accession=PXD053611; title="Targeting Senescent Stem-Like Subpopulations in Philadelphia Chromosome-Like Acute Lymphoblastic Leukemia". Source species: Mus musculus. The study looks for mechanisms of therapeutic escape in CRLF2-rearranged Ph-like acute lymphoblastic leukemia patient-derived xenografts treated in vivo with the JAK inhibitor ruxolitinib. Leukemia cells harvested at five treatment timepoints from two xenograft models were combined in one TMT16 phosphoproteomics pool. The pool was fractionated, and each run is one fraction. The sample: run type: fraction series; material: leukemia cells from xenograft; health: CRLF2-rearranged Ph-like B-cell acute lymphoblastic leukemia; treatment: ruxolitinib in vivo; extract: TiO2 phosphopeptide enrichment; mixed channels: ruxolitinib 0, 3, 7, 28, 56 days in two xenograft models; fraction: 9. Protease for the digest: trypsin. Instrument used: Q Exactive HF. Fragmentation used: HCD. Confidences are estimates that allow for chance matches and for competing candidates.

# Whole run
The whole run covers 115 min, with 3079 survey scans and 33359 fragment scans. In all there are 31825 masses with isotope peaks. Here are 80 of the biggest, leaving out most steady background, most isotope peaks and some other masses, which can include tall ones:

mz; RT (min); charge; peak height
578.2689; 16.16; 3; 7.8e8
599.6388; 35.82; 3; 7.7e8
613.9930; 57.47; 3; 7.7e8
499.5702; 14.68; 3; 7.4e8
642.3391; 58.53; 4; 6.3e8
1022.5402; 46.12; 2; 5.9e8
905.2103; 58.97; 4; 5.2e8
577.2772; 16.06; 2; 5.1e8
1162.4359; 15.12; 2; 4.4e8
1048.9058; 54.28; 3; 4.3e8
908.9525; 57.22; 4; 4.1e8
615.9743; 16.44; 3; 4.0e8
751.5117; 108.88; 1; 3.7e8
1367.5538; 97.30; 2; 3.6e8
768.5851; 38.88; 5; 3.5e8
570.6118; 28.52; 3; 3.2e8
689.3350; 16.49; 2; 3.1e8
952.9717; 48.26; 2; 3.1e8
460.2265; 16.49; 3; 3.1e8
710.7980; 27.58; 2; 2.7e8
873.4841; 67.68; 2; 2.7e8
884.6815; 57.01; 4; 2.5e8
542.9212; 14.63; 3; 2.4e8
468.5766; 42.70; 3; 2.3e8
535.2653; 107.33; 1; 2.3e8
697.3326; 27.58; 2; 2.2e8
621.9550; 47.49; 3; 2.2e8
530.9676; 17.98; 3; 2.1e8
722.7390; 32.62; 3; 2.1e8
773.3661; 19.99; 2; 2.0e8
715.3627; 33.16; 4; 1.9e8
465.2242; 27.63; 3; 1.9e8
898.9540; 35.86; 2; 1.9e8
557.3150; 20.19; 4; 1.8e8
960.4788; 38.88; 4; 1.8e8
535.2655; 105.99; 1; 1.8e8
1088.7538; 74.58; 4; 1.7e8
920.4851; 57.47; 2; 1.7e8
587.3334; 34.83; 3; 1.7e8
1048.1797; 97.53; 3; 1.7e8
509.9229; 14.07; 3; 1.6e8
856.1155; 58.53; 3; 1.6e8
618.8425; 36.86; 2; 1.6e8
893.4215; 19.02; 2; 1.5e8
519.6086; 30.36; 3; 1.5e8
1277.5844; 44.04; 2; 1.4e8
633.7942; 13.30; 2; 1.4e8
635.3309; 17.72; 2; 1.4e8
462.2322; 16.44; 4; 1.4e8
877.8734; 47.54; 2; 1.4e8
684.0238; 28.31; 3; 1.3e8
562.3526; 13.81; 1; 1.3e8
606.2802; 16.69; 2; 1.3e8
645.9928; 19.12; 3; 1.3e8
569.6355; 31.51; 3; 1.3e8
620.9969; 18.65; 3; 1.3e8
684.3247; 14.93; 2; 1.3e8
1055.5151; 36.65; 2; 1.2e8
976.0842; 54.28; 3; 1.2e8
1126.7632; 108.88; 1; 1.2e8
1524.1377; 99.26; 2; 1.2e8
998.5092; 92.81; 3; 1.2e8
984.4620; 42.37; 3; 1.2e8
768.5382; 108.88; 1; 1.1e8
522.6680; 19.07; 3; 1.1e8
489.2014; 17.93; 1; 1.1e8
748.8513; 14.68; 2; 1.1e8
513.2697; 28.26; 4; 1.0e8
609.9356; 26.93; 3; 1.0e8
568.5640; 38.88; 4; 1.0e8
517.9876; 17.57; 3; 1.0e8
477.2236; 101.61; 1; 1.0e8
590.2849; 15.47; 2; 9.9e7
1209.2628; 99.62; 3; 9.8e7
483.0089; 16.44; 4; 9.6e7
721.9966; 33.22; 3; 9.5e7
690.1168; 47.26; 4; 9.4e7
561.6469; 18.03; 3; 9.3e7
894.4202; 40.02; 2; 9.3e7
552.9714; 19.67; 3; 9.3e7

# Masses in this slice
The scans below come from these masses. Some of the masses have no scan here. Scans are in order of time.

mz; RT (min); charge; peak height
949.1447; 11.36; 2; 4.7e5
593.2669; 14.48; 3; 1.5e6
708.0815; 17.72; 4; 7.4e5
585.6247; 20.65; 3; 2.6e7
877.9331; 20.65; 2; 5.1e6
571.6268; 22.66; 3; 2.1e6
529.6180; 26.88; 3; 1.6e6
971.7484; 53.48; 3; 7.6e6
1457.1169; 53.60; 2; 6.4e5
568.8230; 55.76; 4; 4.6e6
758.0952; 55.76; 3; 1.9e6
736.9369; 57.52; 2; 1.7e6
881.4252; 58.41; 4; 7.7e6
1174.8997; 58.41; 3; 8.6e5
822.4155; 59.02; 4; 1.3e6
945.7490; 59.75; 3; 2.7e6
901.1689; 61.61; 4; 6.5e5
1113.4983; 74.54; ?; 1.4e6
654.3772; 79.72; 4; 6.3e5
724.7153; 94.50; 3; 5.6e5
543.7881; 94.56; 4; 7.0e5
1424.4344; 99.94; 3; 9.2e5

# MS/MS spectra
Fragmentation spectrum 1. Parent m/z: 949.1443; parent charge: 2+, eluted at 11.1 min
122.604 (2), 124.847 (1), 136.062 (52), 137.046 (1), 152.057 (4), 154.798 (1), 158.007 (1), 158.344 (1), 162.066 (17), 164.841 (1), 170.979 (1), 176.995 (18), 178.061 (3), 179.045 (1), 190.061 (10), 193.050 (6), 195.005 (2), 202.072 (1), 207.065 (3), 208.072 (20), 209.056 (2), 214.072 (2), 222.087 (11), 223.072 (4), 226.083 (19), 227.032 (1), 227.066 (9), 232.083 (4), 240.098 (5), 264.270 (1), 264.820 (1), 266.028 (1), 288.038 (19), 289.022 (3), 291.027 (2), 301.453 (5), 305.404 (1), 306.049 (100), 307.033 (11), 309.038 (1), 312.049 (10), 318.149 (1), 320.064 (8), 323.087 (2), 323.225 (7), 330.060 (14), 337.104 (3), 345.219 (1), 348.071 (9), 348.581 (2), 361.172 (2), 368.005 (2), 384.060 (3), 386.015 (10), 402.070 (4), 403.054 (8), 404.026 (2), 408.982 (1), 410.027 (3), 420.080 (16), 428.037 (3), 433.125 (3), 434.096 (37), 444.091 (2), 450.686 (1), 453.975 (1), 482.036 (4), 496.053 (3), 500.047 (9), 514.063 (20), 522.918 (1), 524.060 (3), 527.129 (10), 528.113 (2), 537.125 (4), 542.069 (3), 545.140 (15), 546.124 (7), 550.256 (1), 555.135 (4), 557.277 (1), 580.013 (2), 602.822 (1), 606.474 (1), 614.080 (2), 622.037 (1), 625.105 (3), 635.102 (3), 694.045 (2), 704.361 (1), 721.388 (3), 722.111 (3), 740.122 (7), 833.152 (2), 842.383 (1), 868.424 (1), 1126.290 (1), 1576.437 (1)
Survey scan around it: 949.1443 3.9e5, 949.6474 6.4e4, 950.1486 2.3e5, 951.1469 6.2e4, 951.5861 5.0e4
Peak assignments: no assignments
Best match: unknown

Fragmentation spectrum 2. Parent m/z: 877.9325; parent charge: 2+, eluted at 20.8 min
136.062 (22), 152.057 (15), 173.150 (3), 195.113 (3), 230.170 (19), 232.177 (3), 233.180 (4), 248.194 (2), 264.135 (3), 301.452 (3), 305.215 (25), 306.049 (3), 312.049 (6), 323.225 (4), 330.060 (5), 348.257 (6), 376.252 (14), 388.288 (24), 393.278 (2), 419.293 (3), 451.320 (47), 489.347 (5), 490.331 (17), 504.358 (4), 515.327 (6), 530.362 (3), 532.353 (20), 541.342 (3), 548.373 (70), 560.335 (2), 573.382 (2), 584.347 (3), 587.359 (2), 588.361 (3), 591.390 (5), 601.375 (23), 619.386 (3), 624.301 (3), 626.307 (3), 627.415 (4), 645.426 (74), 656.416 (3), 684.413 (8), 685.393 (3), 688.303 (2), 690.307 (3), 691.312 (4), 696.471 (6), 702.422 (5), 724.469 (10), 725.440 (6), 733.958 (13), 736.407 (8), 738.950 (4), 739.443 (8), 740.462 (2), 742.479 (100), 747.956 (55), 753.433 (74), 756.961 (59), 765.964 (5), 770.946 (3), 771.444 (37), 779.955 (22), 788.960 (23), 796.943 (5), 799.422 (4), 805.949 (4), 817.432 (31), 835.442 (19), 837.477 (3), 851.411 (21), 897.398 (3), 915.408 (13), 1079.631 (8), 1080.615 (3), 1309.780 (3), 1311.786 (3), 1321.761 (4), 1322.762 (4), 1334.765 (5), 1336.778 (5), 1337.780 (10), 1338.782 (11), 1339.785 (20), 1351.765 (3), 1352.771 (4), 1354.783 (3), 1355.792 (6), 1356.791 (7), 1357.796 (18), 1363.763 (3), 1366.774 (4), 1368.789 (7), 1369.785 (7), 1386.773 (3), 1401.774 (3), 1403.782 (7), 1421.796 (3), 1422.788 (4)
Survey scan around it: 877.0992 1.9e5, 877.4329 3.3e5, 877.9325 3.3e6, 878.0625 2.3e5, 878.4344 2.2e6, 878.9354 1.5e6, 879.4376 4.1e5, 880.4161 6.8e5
Peak assignments: 305.215 [cleaved tag], 348.257 [a1], 376.252 [b1], 451.320 [y1], 504.358 [a2], 515.327 [b2-NH3], 530.362 [y2-H2O], 532.353 [b2], 548.373 [y2], 601.375 [b3-H3PO4], 627.415 [y3-H2O], 645.426 [y3], 690.307 [y8^2], 724.469 [y4-H2O], 742.479 [y4], 915.408 [b5-H3PO4]
Best match: [+304.2071]-ARS[+79.9663]M[+15.9949]S[+79.9663]PPPK[+304.2071]
How sure: 99%

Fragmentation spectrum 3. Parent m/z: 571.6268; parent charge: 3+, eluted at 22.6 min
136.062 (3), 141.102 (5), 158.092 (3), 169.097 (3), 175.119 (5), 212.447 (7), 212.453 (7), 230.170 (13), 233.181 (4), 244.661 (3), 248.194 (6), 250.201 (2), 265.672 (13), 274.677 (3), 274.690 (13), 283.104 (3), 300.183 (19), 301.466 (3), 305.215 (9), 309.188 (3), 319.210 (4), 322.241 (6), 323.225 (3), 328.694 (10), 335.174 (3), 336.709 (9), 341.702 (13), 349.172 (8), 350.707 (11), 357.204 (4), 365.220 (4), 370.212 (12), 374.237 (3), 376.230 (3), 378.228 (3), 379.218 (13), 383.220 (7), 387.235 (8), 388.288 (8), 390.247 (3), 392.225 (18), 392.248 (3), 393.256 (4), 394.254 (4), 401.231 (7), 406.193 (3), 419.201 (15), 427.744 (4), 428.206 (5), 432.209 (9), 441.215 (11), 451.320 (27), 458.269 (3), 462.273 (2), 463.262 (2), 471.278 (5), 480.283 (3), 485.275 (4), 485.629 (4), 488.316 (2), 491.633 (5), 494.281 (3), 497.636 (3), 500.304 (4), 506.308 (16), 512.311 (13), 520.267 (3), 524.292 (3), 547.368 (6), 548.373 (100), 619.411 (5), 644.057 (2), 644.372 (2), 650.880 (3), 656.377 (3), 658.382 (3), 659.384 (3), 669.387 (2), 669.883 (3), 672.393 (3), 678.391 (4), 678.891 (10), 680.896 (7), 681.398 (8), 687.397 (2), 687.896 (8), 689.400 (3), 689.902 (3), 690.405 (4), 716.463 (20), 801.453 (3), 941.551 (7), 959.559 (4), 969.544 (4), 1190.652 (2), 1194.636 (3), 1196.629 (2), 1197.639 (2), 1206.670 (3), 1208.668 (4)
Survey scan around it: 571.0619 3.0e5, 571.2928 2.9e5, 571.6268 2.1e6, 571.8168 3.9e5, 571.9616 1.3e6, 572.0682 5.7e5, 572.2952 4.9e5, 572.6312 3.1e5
Peak assignments: 265.672 [b2-H2O^2], 274.677 [b2^2], 274.690 [y2^2], 305.215 [cleaved tag], 309.188 [b3-H3PO4^2], 349.172 [b3-H2O^2], 392.248 [b1], 441.215 [y8^3], 451.320 [y1], 548.373 [y2], 619.411 [y3], 716.463 [y4]
Best match: [+304.2071]-SRS[+79.9663]TT[+79.9663]PAPK[+304.2071]
How sure: 45%
Alternatives: [+304.2071]-S[+79.9663]RSTT[+79.9663]PAPK[+304.2071] (prob. 20%); [+304.2071]-S[+79.9663]RS[+79.9663]TTPAPK[+304.2071] (prob. 15%); [+304.2071]-SRS[+79.9663]T[+79.9663]TPAPK[+304.2071] (prob. 10%)

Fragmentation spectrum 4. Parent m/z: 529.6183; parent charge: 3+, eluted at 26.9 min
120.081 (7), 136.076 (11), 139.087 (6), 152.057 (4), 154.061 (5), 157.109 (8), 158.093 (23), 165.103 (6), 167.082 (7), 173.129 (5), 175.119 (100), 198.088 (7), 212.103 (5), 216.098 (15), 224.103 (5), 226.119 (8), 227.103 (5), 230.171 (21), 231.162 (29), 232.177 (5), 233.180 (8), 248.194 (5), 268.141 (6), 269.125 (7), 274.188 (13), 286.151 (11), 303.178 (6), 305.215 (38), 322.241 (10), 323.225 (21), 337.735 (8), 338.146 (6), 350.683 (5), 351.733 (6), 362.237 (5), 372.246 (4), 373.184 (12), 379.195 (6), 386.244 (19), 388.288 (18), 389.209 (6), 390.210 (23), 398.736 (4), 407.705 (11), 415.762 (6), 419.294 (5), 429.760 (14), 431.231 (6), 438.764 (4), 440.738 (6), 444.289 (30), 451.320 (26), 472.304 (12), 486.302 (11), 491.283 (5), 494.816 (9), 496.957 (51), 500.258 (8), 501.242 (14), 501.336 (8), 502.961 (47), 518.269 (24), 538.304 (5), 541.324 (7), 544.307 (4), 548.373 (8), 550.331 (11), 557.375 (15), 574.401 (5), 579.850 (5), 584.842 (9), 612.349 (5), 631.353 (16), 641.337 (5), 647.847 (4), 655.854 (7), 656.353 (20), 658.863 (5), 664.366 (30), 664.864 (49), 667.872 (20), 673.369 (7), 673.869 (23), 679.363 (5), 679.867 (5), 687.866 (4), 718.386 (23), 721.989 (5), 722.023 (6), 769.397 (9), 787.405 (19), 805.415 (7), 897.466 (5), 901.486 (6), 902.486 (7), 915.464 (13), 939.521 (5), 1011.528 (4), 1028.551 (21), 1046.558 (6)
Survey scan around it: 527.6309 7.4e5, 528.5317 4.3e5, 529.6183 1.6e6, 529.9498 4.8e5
Peak assignments: 157.109 [y1-H2O], 158.093 [y1-NH3], 175.119 [y1], 231.162 [b1^2], 286.151 [y2-NH3], 303.178 [y2], 305.215 [cleaved tag], 351.733 [b3^2], 373.184 [y3-NH3], 386.244 [b4-H3PO4^2], 390.210 [y3], 429.760 [b5-H3PO4^2], 486.302 [b6-H3PO4^2], 496.957 [p-H3PO4^3], 500.258 [y4-H2O], 501.242 [y4-NH3], 518.269 [y4], 550.331 [b7-H3PO4^2], 557.375 [b2-NH3], 574.401 [b2], 631.353 [y5], 718.386 [y6], 787.405 [y7-H3PO4], 915.464 [y8-H3PO4], 1028.551 [y9-H3PO4]
Best match: [+304.2071]-RLQS[+79.9663]SLQSQR
How sure: 99%

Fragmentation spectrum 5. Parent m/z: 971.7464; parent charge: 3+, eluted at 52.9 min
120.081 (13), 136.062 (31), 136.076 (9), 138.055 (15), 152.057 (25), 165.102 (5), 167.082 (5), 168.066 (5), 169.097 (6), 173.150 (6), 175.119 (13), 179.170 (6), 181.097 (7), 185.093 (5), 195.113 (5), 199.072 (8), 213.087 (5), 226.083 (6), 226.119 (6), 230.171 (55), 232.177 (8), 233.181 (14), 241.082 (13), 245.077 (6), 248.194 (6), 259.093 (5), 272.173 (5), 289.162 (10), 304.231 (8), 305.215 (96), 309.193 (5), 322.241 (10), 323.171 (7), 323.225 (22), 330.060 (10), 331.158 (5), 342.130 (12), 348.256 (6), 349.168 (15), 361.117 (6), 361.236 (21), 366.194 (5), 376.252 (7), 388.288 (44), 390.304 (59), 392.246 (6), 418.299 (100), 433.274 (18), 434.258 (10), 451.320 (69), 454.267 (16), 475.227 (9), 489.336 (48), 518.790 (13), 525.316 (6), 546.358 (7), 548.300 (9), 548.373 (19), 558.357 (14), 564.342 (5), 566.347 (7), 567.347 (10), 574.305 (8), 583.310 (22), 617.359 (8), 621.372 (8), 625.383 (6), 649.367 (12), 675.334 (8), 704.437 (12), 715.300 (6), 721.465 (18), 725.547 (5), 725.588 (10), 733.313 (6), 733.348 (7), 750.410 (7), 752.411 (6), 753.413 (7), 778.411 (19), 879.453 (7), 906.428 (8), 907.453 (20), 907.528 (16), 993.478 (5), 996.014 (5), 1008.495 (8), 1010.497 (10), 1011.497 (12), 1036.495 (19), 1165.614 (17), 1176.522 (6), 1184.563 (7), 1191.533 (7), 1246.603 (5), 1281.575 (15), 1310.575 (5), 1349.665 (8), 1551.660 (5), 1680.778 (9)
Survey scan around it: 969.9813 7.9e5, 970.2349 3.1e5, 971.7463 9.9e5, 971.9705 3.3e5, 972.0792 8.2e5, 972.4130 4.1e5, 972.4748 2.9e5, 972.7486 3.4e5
Peak assignments: 120.081 [imm(F)], 305.215 [cleaved tag], 361.236 [y4^2], 390.304 [a1], 418.299 [b1], 451.320 [y1], 454.267 [y6^2], 489.336 [b2], 518.790 [y7^2], 574.305 [y8-H2O^2], 583.310 [y8^2], 675.334 [y10-H3PO4^2], 704.437 [y4-NH3], 721.465 [y4], 907.528 [y6], 1165.614 [y8], 1349.665 [y10-H3PO4]
Best match: [+304.2071]-IAC[+58.0055]EEEFS[+79.9663]DS[+79.9663]DEEGEGGRK[+304.2071]
How sure: 90%

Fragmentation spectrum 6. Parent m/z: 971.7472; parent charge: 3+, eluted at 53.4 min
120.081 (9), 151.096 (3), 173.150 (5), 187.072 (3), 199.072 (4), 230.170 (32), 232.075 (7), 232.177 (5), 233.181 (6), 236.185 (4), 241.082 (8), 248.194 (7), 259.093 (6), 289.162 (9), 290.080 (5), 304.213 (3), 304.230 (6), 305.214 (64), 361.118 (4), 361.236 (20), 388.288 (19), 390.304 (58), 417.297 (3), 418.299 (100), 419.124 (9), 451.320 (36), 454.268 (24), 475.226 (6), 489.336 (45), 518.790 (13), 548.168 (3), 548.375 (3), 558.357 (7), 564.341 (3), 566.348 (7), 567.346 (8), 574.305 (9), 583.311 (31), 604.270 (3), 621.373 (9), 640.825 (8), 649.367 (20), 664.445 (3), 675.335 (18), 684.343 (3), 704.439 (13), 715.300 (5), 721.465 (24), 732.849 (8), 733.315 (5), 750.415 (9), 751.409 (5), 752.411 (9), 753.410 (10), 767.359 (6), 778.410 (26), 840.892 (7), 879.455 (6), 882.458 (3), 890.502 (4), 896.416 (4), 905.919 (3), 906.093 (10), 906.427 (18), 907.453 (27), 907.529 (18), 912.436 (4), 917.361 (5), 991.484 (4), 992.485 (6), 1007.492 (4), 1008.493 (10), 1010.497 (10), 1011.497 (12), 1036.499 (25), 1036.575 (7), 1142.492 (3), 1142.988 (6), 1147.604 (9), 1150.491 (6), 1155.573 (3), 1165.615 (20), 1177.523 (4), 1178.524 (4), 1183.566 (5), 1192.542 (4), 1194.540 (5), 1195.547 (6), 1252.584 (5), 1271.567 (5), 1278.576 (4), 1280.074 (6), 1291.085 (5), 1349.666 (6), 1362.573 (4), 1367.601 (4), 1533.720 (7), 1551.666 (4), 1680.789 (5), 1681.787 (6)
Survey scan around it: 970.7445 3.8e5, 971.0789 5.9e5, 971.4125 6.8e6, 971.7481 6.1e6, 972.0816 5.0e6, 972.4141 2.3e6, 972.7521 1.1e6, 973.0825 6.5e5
The same precursor as scan 5 and at about the same time. The peaks in common include that scan's y1, y4, y4^2, y6, y6^2, y7^2, y8 and y8^2.
Peak assignments: 120.081 [imm(F)], 187.072 [internal-EG], 241.082 [internal-EE-H2O], 259.093 [internal-EE], 304.213 [y2^2], 305.214 [cleaved tag], 361.236 [y4^2], 390.304 [a1], 418.299 [b1], 451.320 [y1], 454.268 [y6^2], 489.336 [b2], 518.790 [y7^2], 574.305 [y8-H2O^2], 583.311 [y8^2], 640.825 [y9^2], 664.445 [y3], 675.335 [y10-H3PO4^2], 704.439 [y4-NH3], 721.465 [y4], 732.849 [y11-H3PO4^2], 890.502 [y6-NH3], 907.529 [y6], 1036.575 [y7], 1147.604 [y8-H2O], 1165.615 [y8], 1349.666 [y10-H3PO4]
Best match: [+304.2071]-IAC[+58.0055]EEEFS[+79.9663]DS[+79.9663]DEEGEGGRK[+304.2071]
How sure: 90%

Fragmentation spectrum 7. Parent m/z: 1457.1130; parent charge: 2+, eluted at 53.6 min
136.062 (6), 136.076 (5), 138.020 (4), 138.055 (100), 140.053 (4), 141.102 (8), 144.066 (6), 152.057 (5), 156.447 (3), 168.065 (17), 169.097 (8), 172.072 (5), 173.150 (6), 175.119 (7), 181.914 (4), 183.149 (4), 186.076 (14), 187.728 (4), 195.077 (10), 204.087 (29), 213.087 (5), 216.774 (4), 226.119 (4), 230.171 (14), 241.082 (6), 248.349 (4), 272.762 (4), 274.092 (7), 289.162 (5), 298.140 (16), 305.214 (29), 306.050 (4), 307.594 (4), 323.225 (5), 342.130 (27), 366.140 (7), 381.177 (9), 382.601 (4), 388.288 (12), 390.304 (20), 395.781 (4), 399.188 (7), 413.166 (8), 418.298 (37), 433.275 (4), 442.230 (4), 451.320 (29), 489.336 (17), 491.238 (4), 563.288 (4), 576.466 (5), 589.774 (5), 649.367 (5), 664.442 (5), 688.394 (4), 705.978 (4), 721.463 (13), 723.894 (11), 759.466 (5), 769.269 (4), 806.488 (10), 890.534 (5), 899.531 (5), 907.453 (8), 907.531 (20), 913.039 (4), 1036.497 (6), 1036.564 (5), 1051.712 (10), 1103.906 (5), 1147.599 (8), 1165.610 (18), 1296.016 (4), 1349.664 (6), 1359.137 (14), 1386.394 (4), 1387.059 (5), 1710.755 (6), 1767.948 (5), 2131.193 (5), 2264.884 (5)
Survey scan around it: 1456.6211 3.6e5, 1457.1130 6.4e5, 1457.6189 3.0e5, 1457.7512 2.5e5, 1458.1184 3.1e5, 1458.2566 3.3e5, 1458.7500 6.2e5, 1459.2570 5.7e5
The same neutral mass as scan 5, in a different charge state. The peaks in common include scan 5's b1, b2, y1, y4, y6 and y8.
Peak assignments: 305.214 [cleaved tag], 390.304 [a1], 418.298 [b1], 451.320 [y1], 489.336 [b2], 664.442 [y3], 721.463 [y4], 907.531 [y6], 1036.564 [y7], 1147.599 [y8-H2O], 1165.610 [y8], 1349.664 [y10-H3PO4]
Best match: [+304.2071]-IAC[+58.0055]EEEFS[+79.9663]DS[+79.9663]DEEGEGGRK[+304.2071]
How sure: 90%

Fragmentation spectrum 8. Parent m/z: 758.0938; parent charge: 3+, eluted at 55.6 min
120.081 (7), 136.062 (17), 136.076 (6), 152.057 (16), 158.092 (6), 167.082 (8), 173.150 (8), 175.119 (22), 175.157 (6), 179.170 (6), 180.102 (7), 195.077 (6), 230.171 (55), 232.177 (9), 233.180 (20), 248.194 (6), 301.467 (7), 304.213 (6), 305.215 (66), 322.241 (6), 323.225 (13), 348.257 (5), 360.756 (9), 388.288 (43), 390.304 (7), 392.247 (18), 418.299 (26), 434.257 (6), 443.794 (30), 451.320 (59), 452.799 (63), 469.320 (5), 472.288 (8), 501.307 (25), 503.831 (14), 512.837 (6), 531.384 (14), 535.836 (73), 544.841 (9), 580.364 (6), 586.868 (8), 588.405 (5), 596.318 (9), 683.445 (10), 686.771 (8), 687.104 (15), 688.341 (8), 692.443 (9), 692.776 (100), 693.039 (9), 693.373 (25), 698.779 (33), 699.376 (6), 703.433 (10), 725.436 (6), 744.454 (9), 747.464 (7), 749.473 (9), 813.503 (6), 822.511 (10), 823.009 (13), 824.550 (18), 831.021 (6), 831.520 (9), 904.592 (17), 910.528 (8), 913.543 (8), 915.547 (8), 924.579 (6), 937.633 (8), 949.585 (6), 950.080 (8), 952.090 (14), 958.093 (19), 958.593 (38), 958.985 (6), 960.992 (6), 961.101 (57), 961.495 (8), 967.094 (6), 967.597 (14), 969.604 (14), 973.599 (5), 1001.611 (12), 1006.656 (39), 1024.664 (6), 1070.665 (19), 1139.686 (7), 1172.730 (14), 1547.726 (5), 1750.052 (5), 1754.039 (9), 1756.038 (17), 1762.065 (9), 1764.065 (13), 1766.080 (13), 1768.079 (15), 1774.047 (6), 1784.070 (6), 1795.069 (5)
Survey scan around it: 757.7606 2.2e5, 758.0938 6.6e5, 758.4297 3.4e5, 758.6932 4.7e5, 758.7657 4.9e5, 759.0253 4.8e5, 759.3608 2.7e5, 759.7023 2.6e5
Peak assignments: 304.213 [y2^2], 305.215 [cleaved tag], 360.756 [y3^2], 392.247 [b1], 443.794 [y5-H2O^2], 451.320 [y1], 452.799 [y5^2], 469.320 [b3^2], 503.831 [b4-H3PO4^2], 535.836 [y7-H3PO4^2], 725.436 [p-H3PO4^3], 824.550 [b2], 904.592 [y5], 937.633 [b3], 1006.656 [b4-H3PO4], 1070.665 [y7-H3PO4]
Best match: [+304.2071]-SK[+304.2071]LS[+79.9663]PS[+79.9663]PSLRK[+304.2071]
How sure: 99%

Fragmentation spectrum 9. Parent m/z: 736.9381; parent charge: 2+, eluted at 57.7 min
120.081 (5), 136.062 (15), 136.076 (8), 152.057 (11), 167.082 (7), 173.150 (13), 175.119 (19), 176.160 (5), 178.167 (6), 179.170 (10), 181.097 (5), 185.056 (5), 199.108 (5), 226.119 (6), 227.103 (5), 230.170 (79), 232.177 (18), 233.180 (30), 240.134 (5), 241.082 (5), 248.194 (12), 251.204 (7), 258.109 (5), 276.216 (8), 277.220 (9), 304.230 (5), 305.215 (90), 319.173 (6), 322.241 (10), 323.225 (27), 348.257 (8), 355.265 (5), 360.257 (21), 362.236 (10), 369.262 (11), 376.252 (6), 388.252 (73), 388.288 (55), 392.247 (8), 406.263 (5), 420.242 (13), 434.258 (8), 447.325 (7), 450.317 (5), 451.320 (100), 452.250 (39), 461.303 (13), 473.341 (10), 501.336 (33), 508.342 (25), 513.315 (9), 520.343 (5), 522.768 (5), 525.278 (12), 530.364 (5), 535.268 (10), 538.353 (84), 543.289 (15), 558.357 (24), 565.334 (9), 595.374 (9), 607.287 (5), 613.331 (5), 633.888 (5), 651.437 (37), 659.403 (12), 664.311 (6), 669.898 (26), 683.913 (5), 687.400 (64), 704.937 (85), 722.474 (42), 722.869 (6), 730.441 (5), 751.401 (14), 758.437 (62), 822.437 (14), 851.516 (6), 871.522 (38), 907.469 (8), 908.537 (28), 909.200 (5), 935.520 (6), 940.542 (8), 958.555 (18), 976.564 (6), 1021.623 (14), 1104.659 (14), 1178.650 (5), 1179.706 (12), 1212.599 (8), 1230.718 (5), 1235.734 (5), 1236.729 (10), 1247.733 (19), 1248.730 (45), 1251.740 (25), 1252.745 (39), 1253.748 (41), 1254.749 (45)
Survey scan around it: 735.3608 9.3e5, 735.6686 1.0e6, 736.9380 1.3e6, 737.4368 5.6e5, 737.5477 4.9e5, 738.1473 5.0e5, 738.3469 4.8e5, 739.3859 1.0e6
Peak assignments: 258.109 [internal-GEA], 305.215 [cleaved tag], 451.320 [y1], 452.250 [b1], 501.336 [b2-CH4SO], 520.343 [y2-H2O], 538.353 [y2], 558.357 [b3-CH4SO], 565.334 [b2], 651.437 [y3], 687.400 [b4-CH4SO], 704.937 [p-CH4SO^2], 722.474 [y4], 751.401 [b4], 758.437 [b5-CH4SO], 822.437 [b5], 851.516 [y5], 871.522 [b6-CH4SO], 908.537 [y6], 935.520 [b6], 958.555 [b7-CH4SO], 1021.623 [y7]
Best match: [+304.2071]-M[+15.9949]LGEALSK[+304.2071]
How sure: 99%

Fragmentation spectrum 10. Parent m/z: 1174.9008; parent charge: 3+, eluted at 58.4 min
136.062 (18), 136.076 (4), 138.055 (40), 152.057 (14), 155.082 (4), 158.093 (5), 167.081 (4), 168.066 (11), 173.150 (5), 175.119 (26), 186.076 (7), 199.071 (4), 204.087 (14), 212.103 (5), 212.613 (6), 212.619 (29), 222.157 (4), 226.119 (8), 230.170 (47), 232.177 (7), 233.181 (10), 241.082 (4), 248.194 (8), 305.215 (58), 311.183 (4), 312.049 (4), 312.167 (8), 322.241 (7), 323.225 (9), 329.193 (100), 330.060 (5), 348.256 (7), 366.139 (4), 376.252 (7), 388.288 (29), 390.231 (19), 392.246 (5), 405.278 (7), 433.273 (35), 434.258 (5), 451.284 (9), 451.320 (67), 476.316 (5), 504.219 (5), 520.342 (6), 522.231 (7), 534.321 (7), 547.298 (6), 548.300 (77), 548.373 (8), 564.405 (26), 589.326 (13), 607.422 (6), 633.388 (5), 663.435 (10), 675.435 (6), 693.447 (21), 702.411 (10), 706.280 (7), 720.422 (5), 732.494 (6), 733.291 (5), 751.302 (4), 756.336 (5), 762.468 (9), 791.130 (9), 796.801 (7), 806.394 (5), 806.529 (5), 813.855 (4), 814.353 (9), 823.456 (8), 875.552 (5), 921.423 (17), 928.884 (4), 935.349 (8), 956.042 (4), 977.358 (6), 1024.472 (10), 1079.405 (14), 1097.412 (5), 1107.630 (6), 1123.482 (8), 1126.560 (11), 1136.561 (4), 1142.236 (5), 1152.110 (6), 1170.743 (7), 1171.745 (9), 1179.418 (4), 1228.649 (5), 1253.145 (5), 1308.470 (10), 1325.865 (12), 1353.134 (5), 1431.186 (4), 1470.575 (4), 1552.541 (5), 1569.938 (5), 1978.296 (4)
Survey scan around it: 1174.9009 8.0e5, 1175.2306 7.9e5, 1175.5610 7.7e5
Peak assignments: 136.076 [imm(Y)], 305.215 [cleaved tag], 405.278 [a1], 433.273 [b1], 451.320 [y1], 522.231 [internal-SDRY], 548.300 [b2], 564.405 [y2], 663.435 [y6^2], 675.435 [y3-H2O], 693.447 [y3], 756.336 [b11-H3PO4^2], 762.468 [internal-SK[+304.2071]IE], 806.529 [y4], 813.855 [b12-H3PO4^2], 1142.236 [p-H3PO4^3], 1152.110 [y14-NH3^2], 1253.145 [y16-NH3^2], 1325.865 [y6], 1569.938 [y8]
Best match: [+304.2071]-QN[+0.9840]GS[+79.9663]NDSDRYSDNDEDSK[+304.2071]IELK[+304.2071]
How sure: 85%

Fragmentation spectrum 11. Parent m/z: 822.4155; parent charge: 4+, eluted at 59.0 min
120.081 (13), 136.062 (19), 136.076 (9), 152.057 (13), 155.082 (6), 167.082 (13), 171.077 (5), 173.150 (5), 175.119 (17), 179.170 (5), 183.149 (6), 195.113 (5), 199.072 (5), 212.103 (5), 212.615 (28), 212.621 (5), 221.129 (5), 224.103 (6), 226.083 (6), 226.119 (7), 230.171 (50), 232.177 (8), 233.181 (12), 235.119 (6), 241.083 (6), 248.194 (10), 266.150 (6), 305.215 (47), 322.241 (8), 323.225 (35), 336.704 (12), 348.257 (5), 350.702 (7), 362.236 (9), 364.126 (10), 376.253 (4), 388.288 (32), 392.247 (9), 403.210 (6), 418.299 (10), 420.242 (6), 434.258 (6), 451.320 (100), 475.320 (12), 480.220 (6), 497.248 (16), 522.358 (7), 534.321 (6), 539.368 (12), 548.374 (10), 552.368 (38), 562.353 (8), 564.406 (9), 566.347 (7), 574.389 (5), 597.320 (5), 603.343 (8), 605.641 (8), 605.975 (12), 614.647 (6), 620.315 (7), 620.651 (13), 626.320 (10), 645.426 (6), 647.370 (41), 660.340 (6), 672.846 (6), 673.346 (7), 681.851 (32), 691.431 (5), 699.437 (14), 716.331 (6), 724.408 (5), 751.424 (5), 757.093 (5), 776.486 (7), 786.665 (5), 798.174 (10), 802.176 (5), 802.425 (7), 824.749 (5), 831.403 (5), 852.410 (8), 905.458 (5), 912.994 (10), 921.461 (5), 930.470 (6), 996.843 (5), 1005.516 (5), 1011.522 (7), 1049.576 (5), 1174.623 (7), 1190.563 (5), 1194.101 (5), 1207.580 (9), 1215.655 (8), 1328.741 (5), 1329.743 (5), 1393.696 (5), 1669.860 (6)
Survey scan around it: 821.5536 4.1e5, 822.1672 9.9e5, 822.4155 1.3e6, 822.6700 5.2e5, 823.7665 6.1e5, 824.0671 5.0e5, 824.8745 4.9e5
Peak assignments: 120.081 [imm(F)], 305.215 [cleaved tag], 362.236 [b1], 451.320 [y1], 475.320 [b2], 497.248 [internal-PGRAD], 552.368 [y2], 647.370 [b4], 681.851 [b11-H3PO4^2], 699.437 [y3], 912.994 [y15^2], 1174.623 [b9-H2O], 1190.563 [b21-H2O^2], 1194.101 [b22-H3PO4^2], 1215.655 [y9], 1328.741 [y10], 1329.743 [y10 M+1]
Best match: [+304.2071]-GLGDQSSSRTS[+79.9663]PGRADLPGSSSTFTK[+304.2071] isolated at M+2
How sure: 40%
Alternatives: [+304.2071]-GLGDQS[+79.9663]SSRTSPGRADLPGSSSTFTK[+304.2071] isolated at M+2 (prob. 25%); [+304.2071]-GLGDQSS[+79.9663]SRTSPGRADLPGSSSTFTK[+304.2071] isolated at M+2 (prob. 10%); [+304.2071]-GLGDQSSS[+79.9663]RTSPGRADLPGSSSTFTK[+304.2071] isolated at M+2 (prob. 5%)

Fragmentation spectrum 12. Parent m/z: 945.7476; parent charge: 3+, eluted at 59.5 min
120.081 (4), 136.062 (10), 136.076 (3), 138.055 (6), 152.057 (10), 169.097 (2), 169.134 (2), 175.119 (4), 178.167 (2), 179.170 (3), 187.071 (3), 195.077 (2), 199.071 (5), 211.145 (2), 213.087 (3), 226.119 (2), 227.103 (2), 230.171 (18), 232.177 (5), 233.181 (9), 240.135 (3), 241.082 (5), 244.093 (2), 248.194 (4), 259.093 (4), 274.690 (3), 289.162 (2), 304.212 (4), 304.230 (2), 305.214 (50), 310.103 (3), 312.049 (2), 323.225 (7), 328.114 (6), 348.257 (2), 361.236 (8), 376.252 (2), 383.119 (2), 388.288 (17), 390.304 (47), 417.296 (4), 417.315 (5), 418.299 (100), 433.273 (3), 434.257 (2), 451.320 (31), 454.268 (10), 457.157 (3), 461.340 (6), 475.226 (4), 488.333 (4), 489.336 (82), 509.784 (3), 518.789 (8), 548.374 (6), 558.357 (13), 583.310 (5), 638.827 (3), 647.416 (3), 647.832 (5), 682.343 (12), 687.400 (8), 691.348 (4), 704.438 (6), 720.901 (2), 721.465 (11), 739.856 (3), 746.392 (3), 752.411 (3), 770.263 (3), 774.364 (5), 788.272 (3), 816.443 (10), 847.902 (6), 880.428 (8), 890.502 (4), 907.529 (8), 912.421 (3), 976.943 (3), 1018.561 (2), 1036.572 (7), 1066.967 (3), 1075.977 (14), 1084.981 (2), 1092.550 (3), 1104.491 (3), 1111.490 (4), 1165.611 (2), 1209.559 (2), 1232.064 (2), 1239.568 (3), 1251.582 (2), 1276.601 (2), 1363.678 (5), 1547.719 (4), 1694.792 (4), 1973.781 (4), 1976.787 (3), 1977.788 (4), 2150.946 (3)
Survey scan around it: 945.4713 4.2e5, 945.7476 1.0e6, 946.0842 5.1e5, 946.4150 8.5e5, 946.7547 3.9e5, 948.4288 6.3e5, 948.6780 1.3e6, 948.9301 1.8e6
Peak assignments: 120.081 [imm(F)], 187.071 [internal-EG], 241.082 [internal-EE-H2O], 244.093 [internal-GEG], 259.093 [internal-EE], 304.212 [y2^2], 305.214 [cleaved tag], 361.236 [y4^2], 390.304 [a1], 418.299 [b1], 451.320 [y1], 454.268 [y6^2], 461.340 [a2], 489.336 [b2], 509.784 [y7-H2O^2], 518.789 [y7^2], 583.310 [y8^2], 647.416 [y3-NH3], 704.438 [y4-NH3], 721.465 [y4], 890.502 [y6-NH3], 907.529 [y6], 912.421 [p-H3PO4^3], 1018.561 [y7-H2O], 1036.572 [y7], 1165.611 [y8]
Best match: [+304.2071]-IAC[+58.0055]EEEFS[+79.9663]DSDEEGEGGRK[+304.2071] isolated at M+2
How sure: 40%
Alternatives: [+304.2071]-IAC[+58.0055]EEEFSDS[+79.9663]DEEGEGGRK[+304.2071] isolated at M+2 (prob. 30%)

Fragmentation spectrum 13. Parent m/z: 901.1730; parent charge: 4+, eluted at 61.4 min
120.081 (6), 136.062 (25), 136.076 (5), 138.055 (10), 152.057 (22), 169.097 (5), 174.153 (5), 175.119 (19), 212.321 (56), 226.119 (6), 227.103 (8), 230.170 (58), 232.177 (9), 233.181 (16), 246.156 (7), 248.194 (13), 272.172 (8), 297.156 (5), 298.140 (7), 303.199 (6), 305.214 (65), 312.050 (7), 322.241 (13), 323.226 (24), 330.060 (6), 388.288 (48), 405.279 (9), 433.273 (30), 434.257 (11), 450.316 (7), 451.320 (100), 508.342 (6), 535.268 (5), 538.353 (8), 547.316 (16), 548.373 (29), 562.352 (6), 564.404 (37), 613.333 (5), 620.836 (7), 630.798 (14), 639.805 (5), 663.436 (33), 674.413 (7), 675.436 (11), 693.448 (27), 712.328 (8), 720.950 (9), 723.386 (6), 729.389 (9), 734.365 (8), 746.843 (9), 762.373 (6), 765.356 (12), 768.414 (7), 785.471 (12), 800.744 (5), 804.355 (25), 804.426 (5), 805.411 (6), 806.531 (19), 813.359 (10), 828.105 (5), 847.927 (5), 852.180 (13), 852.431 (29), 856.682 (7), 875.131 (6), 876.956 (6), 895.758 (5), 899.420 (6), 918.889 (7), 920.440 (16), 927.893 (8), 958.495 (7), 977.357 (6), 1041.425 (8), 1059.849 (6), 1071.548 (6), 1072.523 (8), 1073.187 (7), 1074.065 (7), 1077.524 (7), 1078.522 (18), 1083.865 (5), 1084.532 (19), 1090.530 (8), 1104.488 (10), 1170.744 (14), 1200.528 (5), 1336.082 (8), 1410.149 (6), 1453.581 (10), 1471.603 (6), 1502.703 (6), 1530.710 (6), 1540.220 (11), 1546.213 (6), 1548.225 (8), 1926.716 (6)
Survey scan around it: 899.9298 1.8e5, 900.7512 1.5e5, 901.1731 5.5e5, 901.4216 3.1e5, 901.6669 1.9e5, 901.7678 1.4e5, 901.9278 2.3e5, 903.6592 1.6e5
Relative to scan 10, this peptide measures about 78.98 Da heavier. The peaks in common include that scan's b1, y1, y2, y3, y4 and y6^2.
Peak assignments: 136.076 [imm(Y)], 305.214 [cleaved tag], 405.279 [a1], 433.273 [b1], 451.320 [y1], 547.316 [b2], 564.404 [y2], 630.798 [b9-H3PO4^2], 663.436 [y6^2], 675.436 [y3-H2O], 693.448 [y3], 712.328 [b10-H3PO4^2], 720.950 [y7^2], 785.471 [y8^2], 800.744 [y14^3], 805.411 [b5], 806.531 [y4], 920.440 [b6], 1104.488 [b8-H3PO4]
Best match: [+304.2071]-QNGSNDS[+79.9663]DRYS[+79.9663]DNDEDSK[+304.2071]IELK[+304.2071]
How sure: 60%
Alternatives: [+304.2071]-QNGSNDS[+79.9663]DRY[+79.9663]SDNDEDSK[+304.2071]IELK[+304.2071] (prob. 20%); [+304.2071]-QNGSNDSDRY[+79.9663]S[+79.9663]DNDEDSK[+304.2071]IELK[+304.2071] (prob. 5%); [+304.2071]-QNGSNDS[+79.9663]DRYSDNDEDS[+79.9663]K[+304.2071]IELK[+304.2071] (prob. 5%)

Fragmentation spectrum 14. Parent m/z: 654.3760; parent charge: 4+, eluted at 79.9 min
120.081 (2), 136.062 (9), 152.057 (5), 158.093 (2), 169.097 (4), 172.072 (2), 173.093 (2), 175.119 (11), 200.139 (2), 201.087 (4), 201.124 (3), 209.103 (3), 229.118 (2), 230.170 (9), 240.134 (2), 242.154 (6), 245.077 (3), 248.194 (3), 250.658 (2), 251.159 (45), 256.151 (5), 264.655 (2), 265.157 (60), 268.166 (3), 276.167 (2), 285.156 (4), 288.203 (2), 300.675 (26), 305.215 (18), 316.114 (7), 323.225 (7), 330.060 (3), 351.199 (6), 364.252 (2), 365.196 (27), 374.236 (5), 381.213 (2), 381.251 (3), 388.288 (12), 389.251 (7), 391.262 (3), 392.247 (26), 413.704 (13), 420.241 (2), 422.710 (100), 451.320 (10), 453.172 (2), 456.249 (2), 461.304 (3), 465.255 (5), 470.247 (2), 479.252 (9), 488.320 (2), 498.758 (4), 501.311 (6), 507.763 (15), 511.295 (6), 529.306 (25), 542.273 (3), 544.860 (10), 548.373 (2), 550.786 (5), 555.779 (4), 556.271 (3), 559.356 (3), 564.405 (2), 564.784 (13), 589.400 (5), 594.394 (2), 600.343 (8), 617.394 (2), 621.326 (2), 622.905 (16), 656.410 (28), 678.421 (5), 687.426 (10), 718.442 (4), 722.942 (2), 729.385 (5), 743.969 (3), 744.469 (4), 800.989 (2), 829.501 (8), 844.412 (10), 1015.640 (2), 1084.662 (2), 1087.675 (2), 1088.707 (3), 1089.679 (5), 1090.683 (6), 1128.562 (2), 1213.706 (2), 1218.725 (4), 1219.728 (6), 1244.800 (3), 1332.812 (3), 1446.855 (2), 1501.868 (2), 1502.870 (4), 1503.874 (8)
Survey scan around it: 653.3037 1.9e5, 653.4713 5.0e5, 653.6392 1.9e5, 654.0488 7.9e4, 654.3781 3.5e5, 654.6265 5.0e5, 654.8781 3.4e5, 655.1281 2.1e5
Peak assignments: 158.093 [y1-NH3], 169.097 [internal-PA], 172.072 [internal-GN], 173.093 [internal-AE-CO], 175.119 [y1], 201.087 [internal-AE], 201.124 [internal-DL-CO], 209.103 [internal-HA], 229.118 [internal-DL], 245.077 [internal-ED], 256.151 [b2-H2O^2], 265.157 [b2^2], 268.166 [internal-PAV], 276.167 [y2], 285.156 [internal-LGN], 300.675 [b3^2], 305.215 [cleaved tag], 316.114 [internal-AED], 364.252 [a1], 365.196 [b4^2], 381.251 [internal-PAVL], 389.251 [y3], 392.247 [b1], 413.704 [b5-H2O^2], 422.710 [b5^2], 453.172 [internal-HAED], 470.247 [b6-H2O^2], 479.252 [b6^2], 488.320 [y4], 498.758 [b7-H2O^2], 501.311 [a2], 507.763 [b7^2], 511.295 [b2-H2O], 529.306 [b2], 544.860 [y7^2], 555.779 [b8-H2O^2], 556.271 [b8-NH3^2], 559.356 [y5], 564.784 [b8^2], 589.400 [internal-GVK[+304.2071]], 594.394 [y8^2], 600.343 [b3], 621.326 [b9^2], 622.905 [y9^2], 656.410 [y6], 678.421 [y10-H2O^2], 687.426 [y10^2], 718.442 [internal-EGVK[+304.2071]], 729.385 [b4], 743.969 [y11^2], 744.469 [y11^2 M+1], 800.989 [y12^2], 829.501 [y13^2], 844.412 [b5], 1088.707 [y7], 1128.562 [b8], 1244.800 [y9]
Best match: [+304.2071]-SHAEDLGNLEGVK[+304.2071]PAVLTR
How sure: 99%

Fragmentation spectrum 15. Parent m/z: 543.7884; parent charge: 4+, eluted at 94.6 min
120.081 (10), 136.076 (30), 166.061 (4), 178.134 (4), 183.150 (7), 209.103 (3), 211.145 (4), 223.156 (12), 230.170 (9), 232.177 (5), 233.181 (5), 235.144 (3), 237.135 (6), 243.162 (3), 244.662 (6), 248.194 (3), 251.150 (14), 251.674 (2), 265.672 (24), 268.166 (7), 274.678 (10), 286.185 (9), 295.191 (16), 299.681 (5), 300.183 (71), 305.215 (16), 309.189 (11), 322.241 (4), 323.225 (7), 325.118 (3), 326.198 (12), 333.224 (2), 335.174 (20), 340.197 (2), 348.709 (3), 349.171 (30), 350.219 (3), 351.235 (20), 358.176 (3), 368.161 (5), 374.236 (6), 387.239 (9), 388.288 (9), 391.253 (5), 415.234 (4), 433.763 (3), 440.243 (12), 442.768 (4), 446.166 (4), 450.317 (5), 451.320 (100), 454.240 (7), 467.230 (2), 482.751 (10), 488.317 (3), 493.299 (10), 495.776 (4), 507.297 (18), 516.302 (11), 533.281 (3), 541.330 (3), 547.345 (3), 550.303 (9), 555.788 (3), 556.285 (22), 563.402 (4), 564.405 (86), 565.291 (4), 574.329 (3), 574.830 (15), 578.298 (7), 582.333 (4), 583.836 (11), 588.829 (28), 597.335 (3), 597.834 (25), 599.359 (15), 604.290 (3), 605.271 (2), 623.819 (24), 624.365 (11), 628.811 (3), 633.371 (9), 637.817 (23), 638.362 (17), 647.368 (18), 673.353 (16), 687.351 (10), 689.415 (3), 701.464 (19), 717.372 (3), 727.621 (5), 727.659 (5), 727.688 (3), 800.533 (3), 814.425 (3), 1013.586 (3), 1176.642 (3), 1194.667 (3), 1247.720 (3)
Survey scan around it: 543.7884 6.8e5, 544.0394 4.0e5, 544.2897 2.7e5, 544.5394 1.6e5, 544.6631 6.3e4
Peak assignments: 120.081 [imm(F)], 136.076 [imm(Y)], 265.672 [b2-H3PO4^2], 268.166 [internal-PLG], 305.215 [cleaved tag], 349.171 [b3-H3PO4^2], 350.219 [internal-VHL], 351.235 [y3^2], 368.161 [internal-GFY], 415.234 [internal-PLGF], 451.320 [y1], 454.240 [b5-H3PO4^2], 467.230 [internal-GFYV], 482.751 [b6-H3PO4^2], 556.285 [b7-H3PO4^2], 564.405 [y2], 578.298 [internal-PLGFY], 605.271 [b7^2], 637.817 [b8-H3PO4^2], 687.351 [b9-H3PO4^2], 689.415 [y9^2], 701.464 [y3], 800.533 [y4]
Best match: [+304.2071]-S[+79.9663]RS[+79.9663]PLGFYVHLK[+304.2071]
How sure: 98%

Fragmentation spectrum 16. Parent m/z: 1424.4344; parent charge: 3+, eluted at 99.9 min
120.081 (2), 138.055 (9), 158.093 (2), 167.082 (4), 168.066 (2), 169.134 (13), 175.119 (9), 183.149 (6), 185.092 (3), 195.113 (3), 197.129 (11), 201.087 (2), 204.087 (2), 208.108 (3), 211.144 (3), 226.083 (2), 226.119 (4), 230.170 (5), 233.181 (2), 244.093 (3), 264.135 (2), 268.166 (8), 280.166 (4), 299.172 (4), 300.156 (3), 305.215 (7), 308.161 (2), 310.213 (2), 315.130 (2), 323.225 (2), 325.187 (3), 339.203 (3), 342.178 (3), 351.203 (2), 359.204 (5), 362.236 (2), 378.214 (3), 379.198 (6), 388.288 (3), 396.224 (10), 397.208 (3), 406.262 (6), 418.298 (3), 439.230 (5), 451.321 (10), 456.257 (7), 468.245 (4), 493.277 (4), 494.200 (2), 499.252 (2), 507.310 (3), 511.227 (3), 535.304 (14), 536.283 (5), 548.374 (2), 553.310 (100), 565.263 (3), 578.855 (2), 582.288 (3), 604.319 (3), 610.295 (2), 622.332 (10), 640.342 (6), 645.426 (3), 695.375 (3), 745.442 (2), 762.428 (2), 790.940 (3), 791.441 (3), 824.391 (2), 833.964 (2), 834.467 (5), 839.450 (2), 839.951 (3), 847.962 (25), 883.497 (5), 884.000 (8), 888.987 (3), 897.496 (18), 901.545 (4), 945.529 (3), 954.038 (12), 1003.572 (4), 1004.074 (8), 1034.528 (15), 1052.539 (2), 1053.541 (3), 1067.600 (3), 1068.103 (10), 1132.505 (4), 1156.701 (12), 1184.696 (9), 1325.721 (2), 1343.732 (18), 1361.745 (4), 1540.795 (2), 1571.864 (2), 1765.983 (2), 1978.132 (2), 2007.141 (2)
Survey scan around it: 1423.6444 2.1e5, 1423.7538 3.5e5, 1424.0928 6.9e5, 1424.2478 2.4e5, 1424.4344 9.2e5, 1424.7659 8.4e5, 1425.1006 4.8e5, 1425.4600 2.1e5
Peak assignments: 158.093 [y1-NH3], 167.082 [internal-PS-H2O], 169.134 [internal-VP-CO], 175.119 [y1], 183.149 [internal-PL-CO], 185.092 [internal-PS], 195.113 [internal-PP], 197.129 [internal-VP], 201.087 [internal-AE], 211.144 [internal-PL], 226.083 [internal-EN-H2O], 226.119 [internal-PQ], 244.093 [internal-EN], 268.166 [internal-PVA], 305.215 [cleaved tag], 310.213 [internal-IPV], 315.130 [internal-AEN], 325.187 [internal-VPQ], 339.203 [internal-PVAA], 342.178 [y3-NH3], 359.204 [y3], 379.198 [internal-PPPS], 396.224 [internal-QPVA], 406.262 [b1], 439.230 [y4-NH3], 456.257 [y4], 468.245 [internal-PVAAE], 507.310 [a2], 511.227 [internal-PQNGN], 535.304 [b2], 536.283 [y5-NH3], 553.310 [y5], 582.288 [internal-PVAAEN], 610.295 [internal-PQNGNV], 622.332 [y6-H3PO4], 745.442 [b4], 762.428 [b11^2], 790.940 [b12^2], 791.441 [b12^2 M+1], 824.391 [y8-H3PO4], 839.450 [b13-NH3^2], 839.951 [b13-NH3^2 M+1], 847.962 [b13^2], 888.987 [b14-NH3^2], 897.496 [b14^2], 901.545 [b5], 945.529 [b15-NH3^2], 954.038 [b15^2], 1003.572 [b16^2], 1004.074 [b16^2 M+1], 1034.528 [y10-H3PO4], 1067.600 [b17^2], 1068.103 [b17^2 M+1], 1132.505 [y10], 1156.701 [a8], 1184.696 [b8], 1343.732 [y13-H3PO4]
Best match: [+304.2071]-TEPLRPSVPQNGNVLVQPVAAENIPVIPLSDS[+79.9663]PPPSR isolated at M+2
How sure: 60%
Alternatives: [+304.2071]-TEPLRPSVPQNGNVLVQPVAAENIPVIPLS[+79.9663]DSPPPSR isolated at M+2 (prob. 35%)

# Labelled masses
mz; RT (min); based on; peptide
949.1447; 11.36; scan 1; unassigned
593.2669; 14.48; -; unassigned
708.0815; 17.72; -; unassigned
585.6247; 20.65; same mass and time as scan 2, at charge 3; [+304.2071]-ARS[+79.9663]M[+15.9949]S[+79.9663]PPPK[+304.2071]
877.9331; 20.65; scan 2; [+304.2071]-ARS[+79.9663]M[+15.9949]S[+79.9663]PPPK[+304.2071]
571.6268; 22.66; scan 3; [+304.2071]-SRS[+79.9663]TT[+79.9663]PAPK[+304.2071] (site uncertain)
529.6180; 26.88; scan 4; [+304.2071]-RLQS[+79.9663]SLQSQR
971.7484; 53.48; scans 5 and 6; [+304.2071]-IAC[+58.0055]EEEFS[+79.9663]DS[+79.9663]DEEGEGGRK[+304.2071]
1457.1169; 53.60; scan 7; [+304.2071]-IAC[+58.0055]EEEFS[+79.9663]DS[+79.9663]DEEGEGGRK[+304.2071]
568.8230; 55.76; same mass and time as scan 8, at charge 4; [+304.2071]-SK[+304.2071]LS[+79.9663]PS[+79.9663]PSLRK[+304.2071]
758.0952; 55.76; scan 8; [+304.2071]-SK[+304.2071]LS[+79.9663]PS[+79.9663]PSLRK[+304.2071]
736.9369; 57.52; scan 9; [+304.2071]-M[+15.9949]LGEALSK[+304.2071]
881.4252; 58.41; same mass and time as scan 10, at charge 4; [+304.2071]-QN[+0.9840]GS[+79.9663]NDSDRYSDNDEDSK[+304.2071]IELK[+304.2071]
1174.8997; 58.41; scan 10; [+304.2071]-QN[+0.9840]GS[+79.9663]NDSDRYSDNDEDSK[+304.2071]IELK[+304.2071]
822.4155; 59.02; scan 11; [+304.2071]-GLGDQSSSRTS[+79.9663]PGRADLPGSSSTFTK[+304.2071] isolated at M+2 (site uncertain)
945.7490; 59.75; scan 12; [+304.2071]-IAC[+58.0055]EEEFS[+79.9663]DSDEEGEGGRK[+304.2071] isolated at M+2 (only a guess)
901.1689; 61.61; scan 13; [+304.2071]-QNGSNDS[+79.9663]DRYS[+79.9663]DNDEDSK[+304.2071]IELK[+304.2071] (site uncertain)
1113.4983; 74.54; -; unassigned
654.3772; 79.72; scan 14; [+304.2071]-SHAEDLGNLEGVK[+304.2071]PAVLTR
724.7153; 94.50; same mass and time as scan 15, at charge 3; [+304.2071]-S[+79.9663]RS[+79.9663]PLGFYVHLK[+304.2071]
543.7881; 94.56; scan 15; [+304.2071]-S[+79.9663]RS[+79.9663]PLGFYVHLK[+304.2071]
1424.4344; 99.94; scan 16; [+304.2071]-TEPLRPSVPQNGNVLVQPVAAENIPVIPLSDS[+79.9663]PPPSR isolated at M+2 (site uncertain)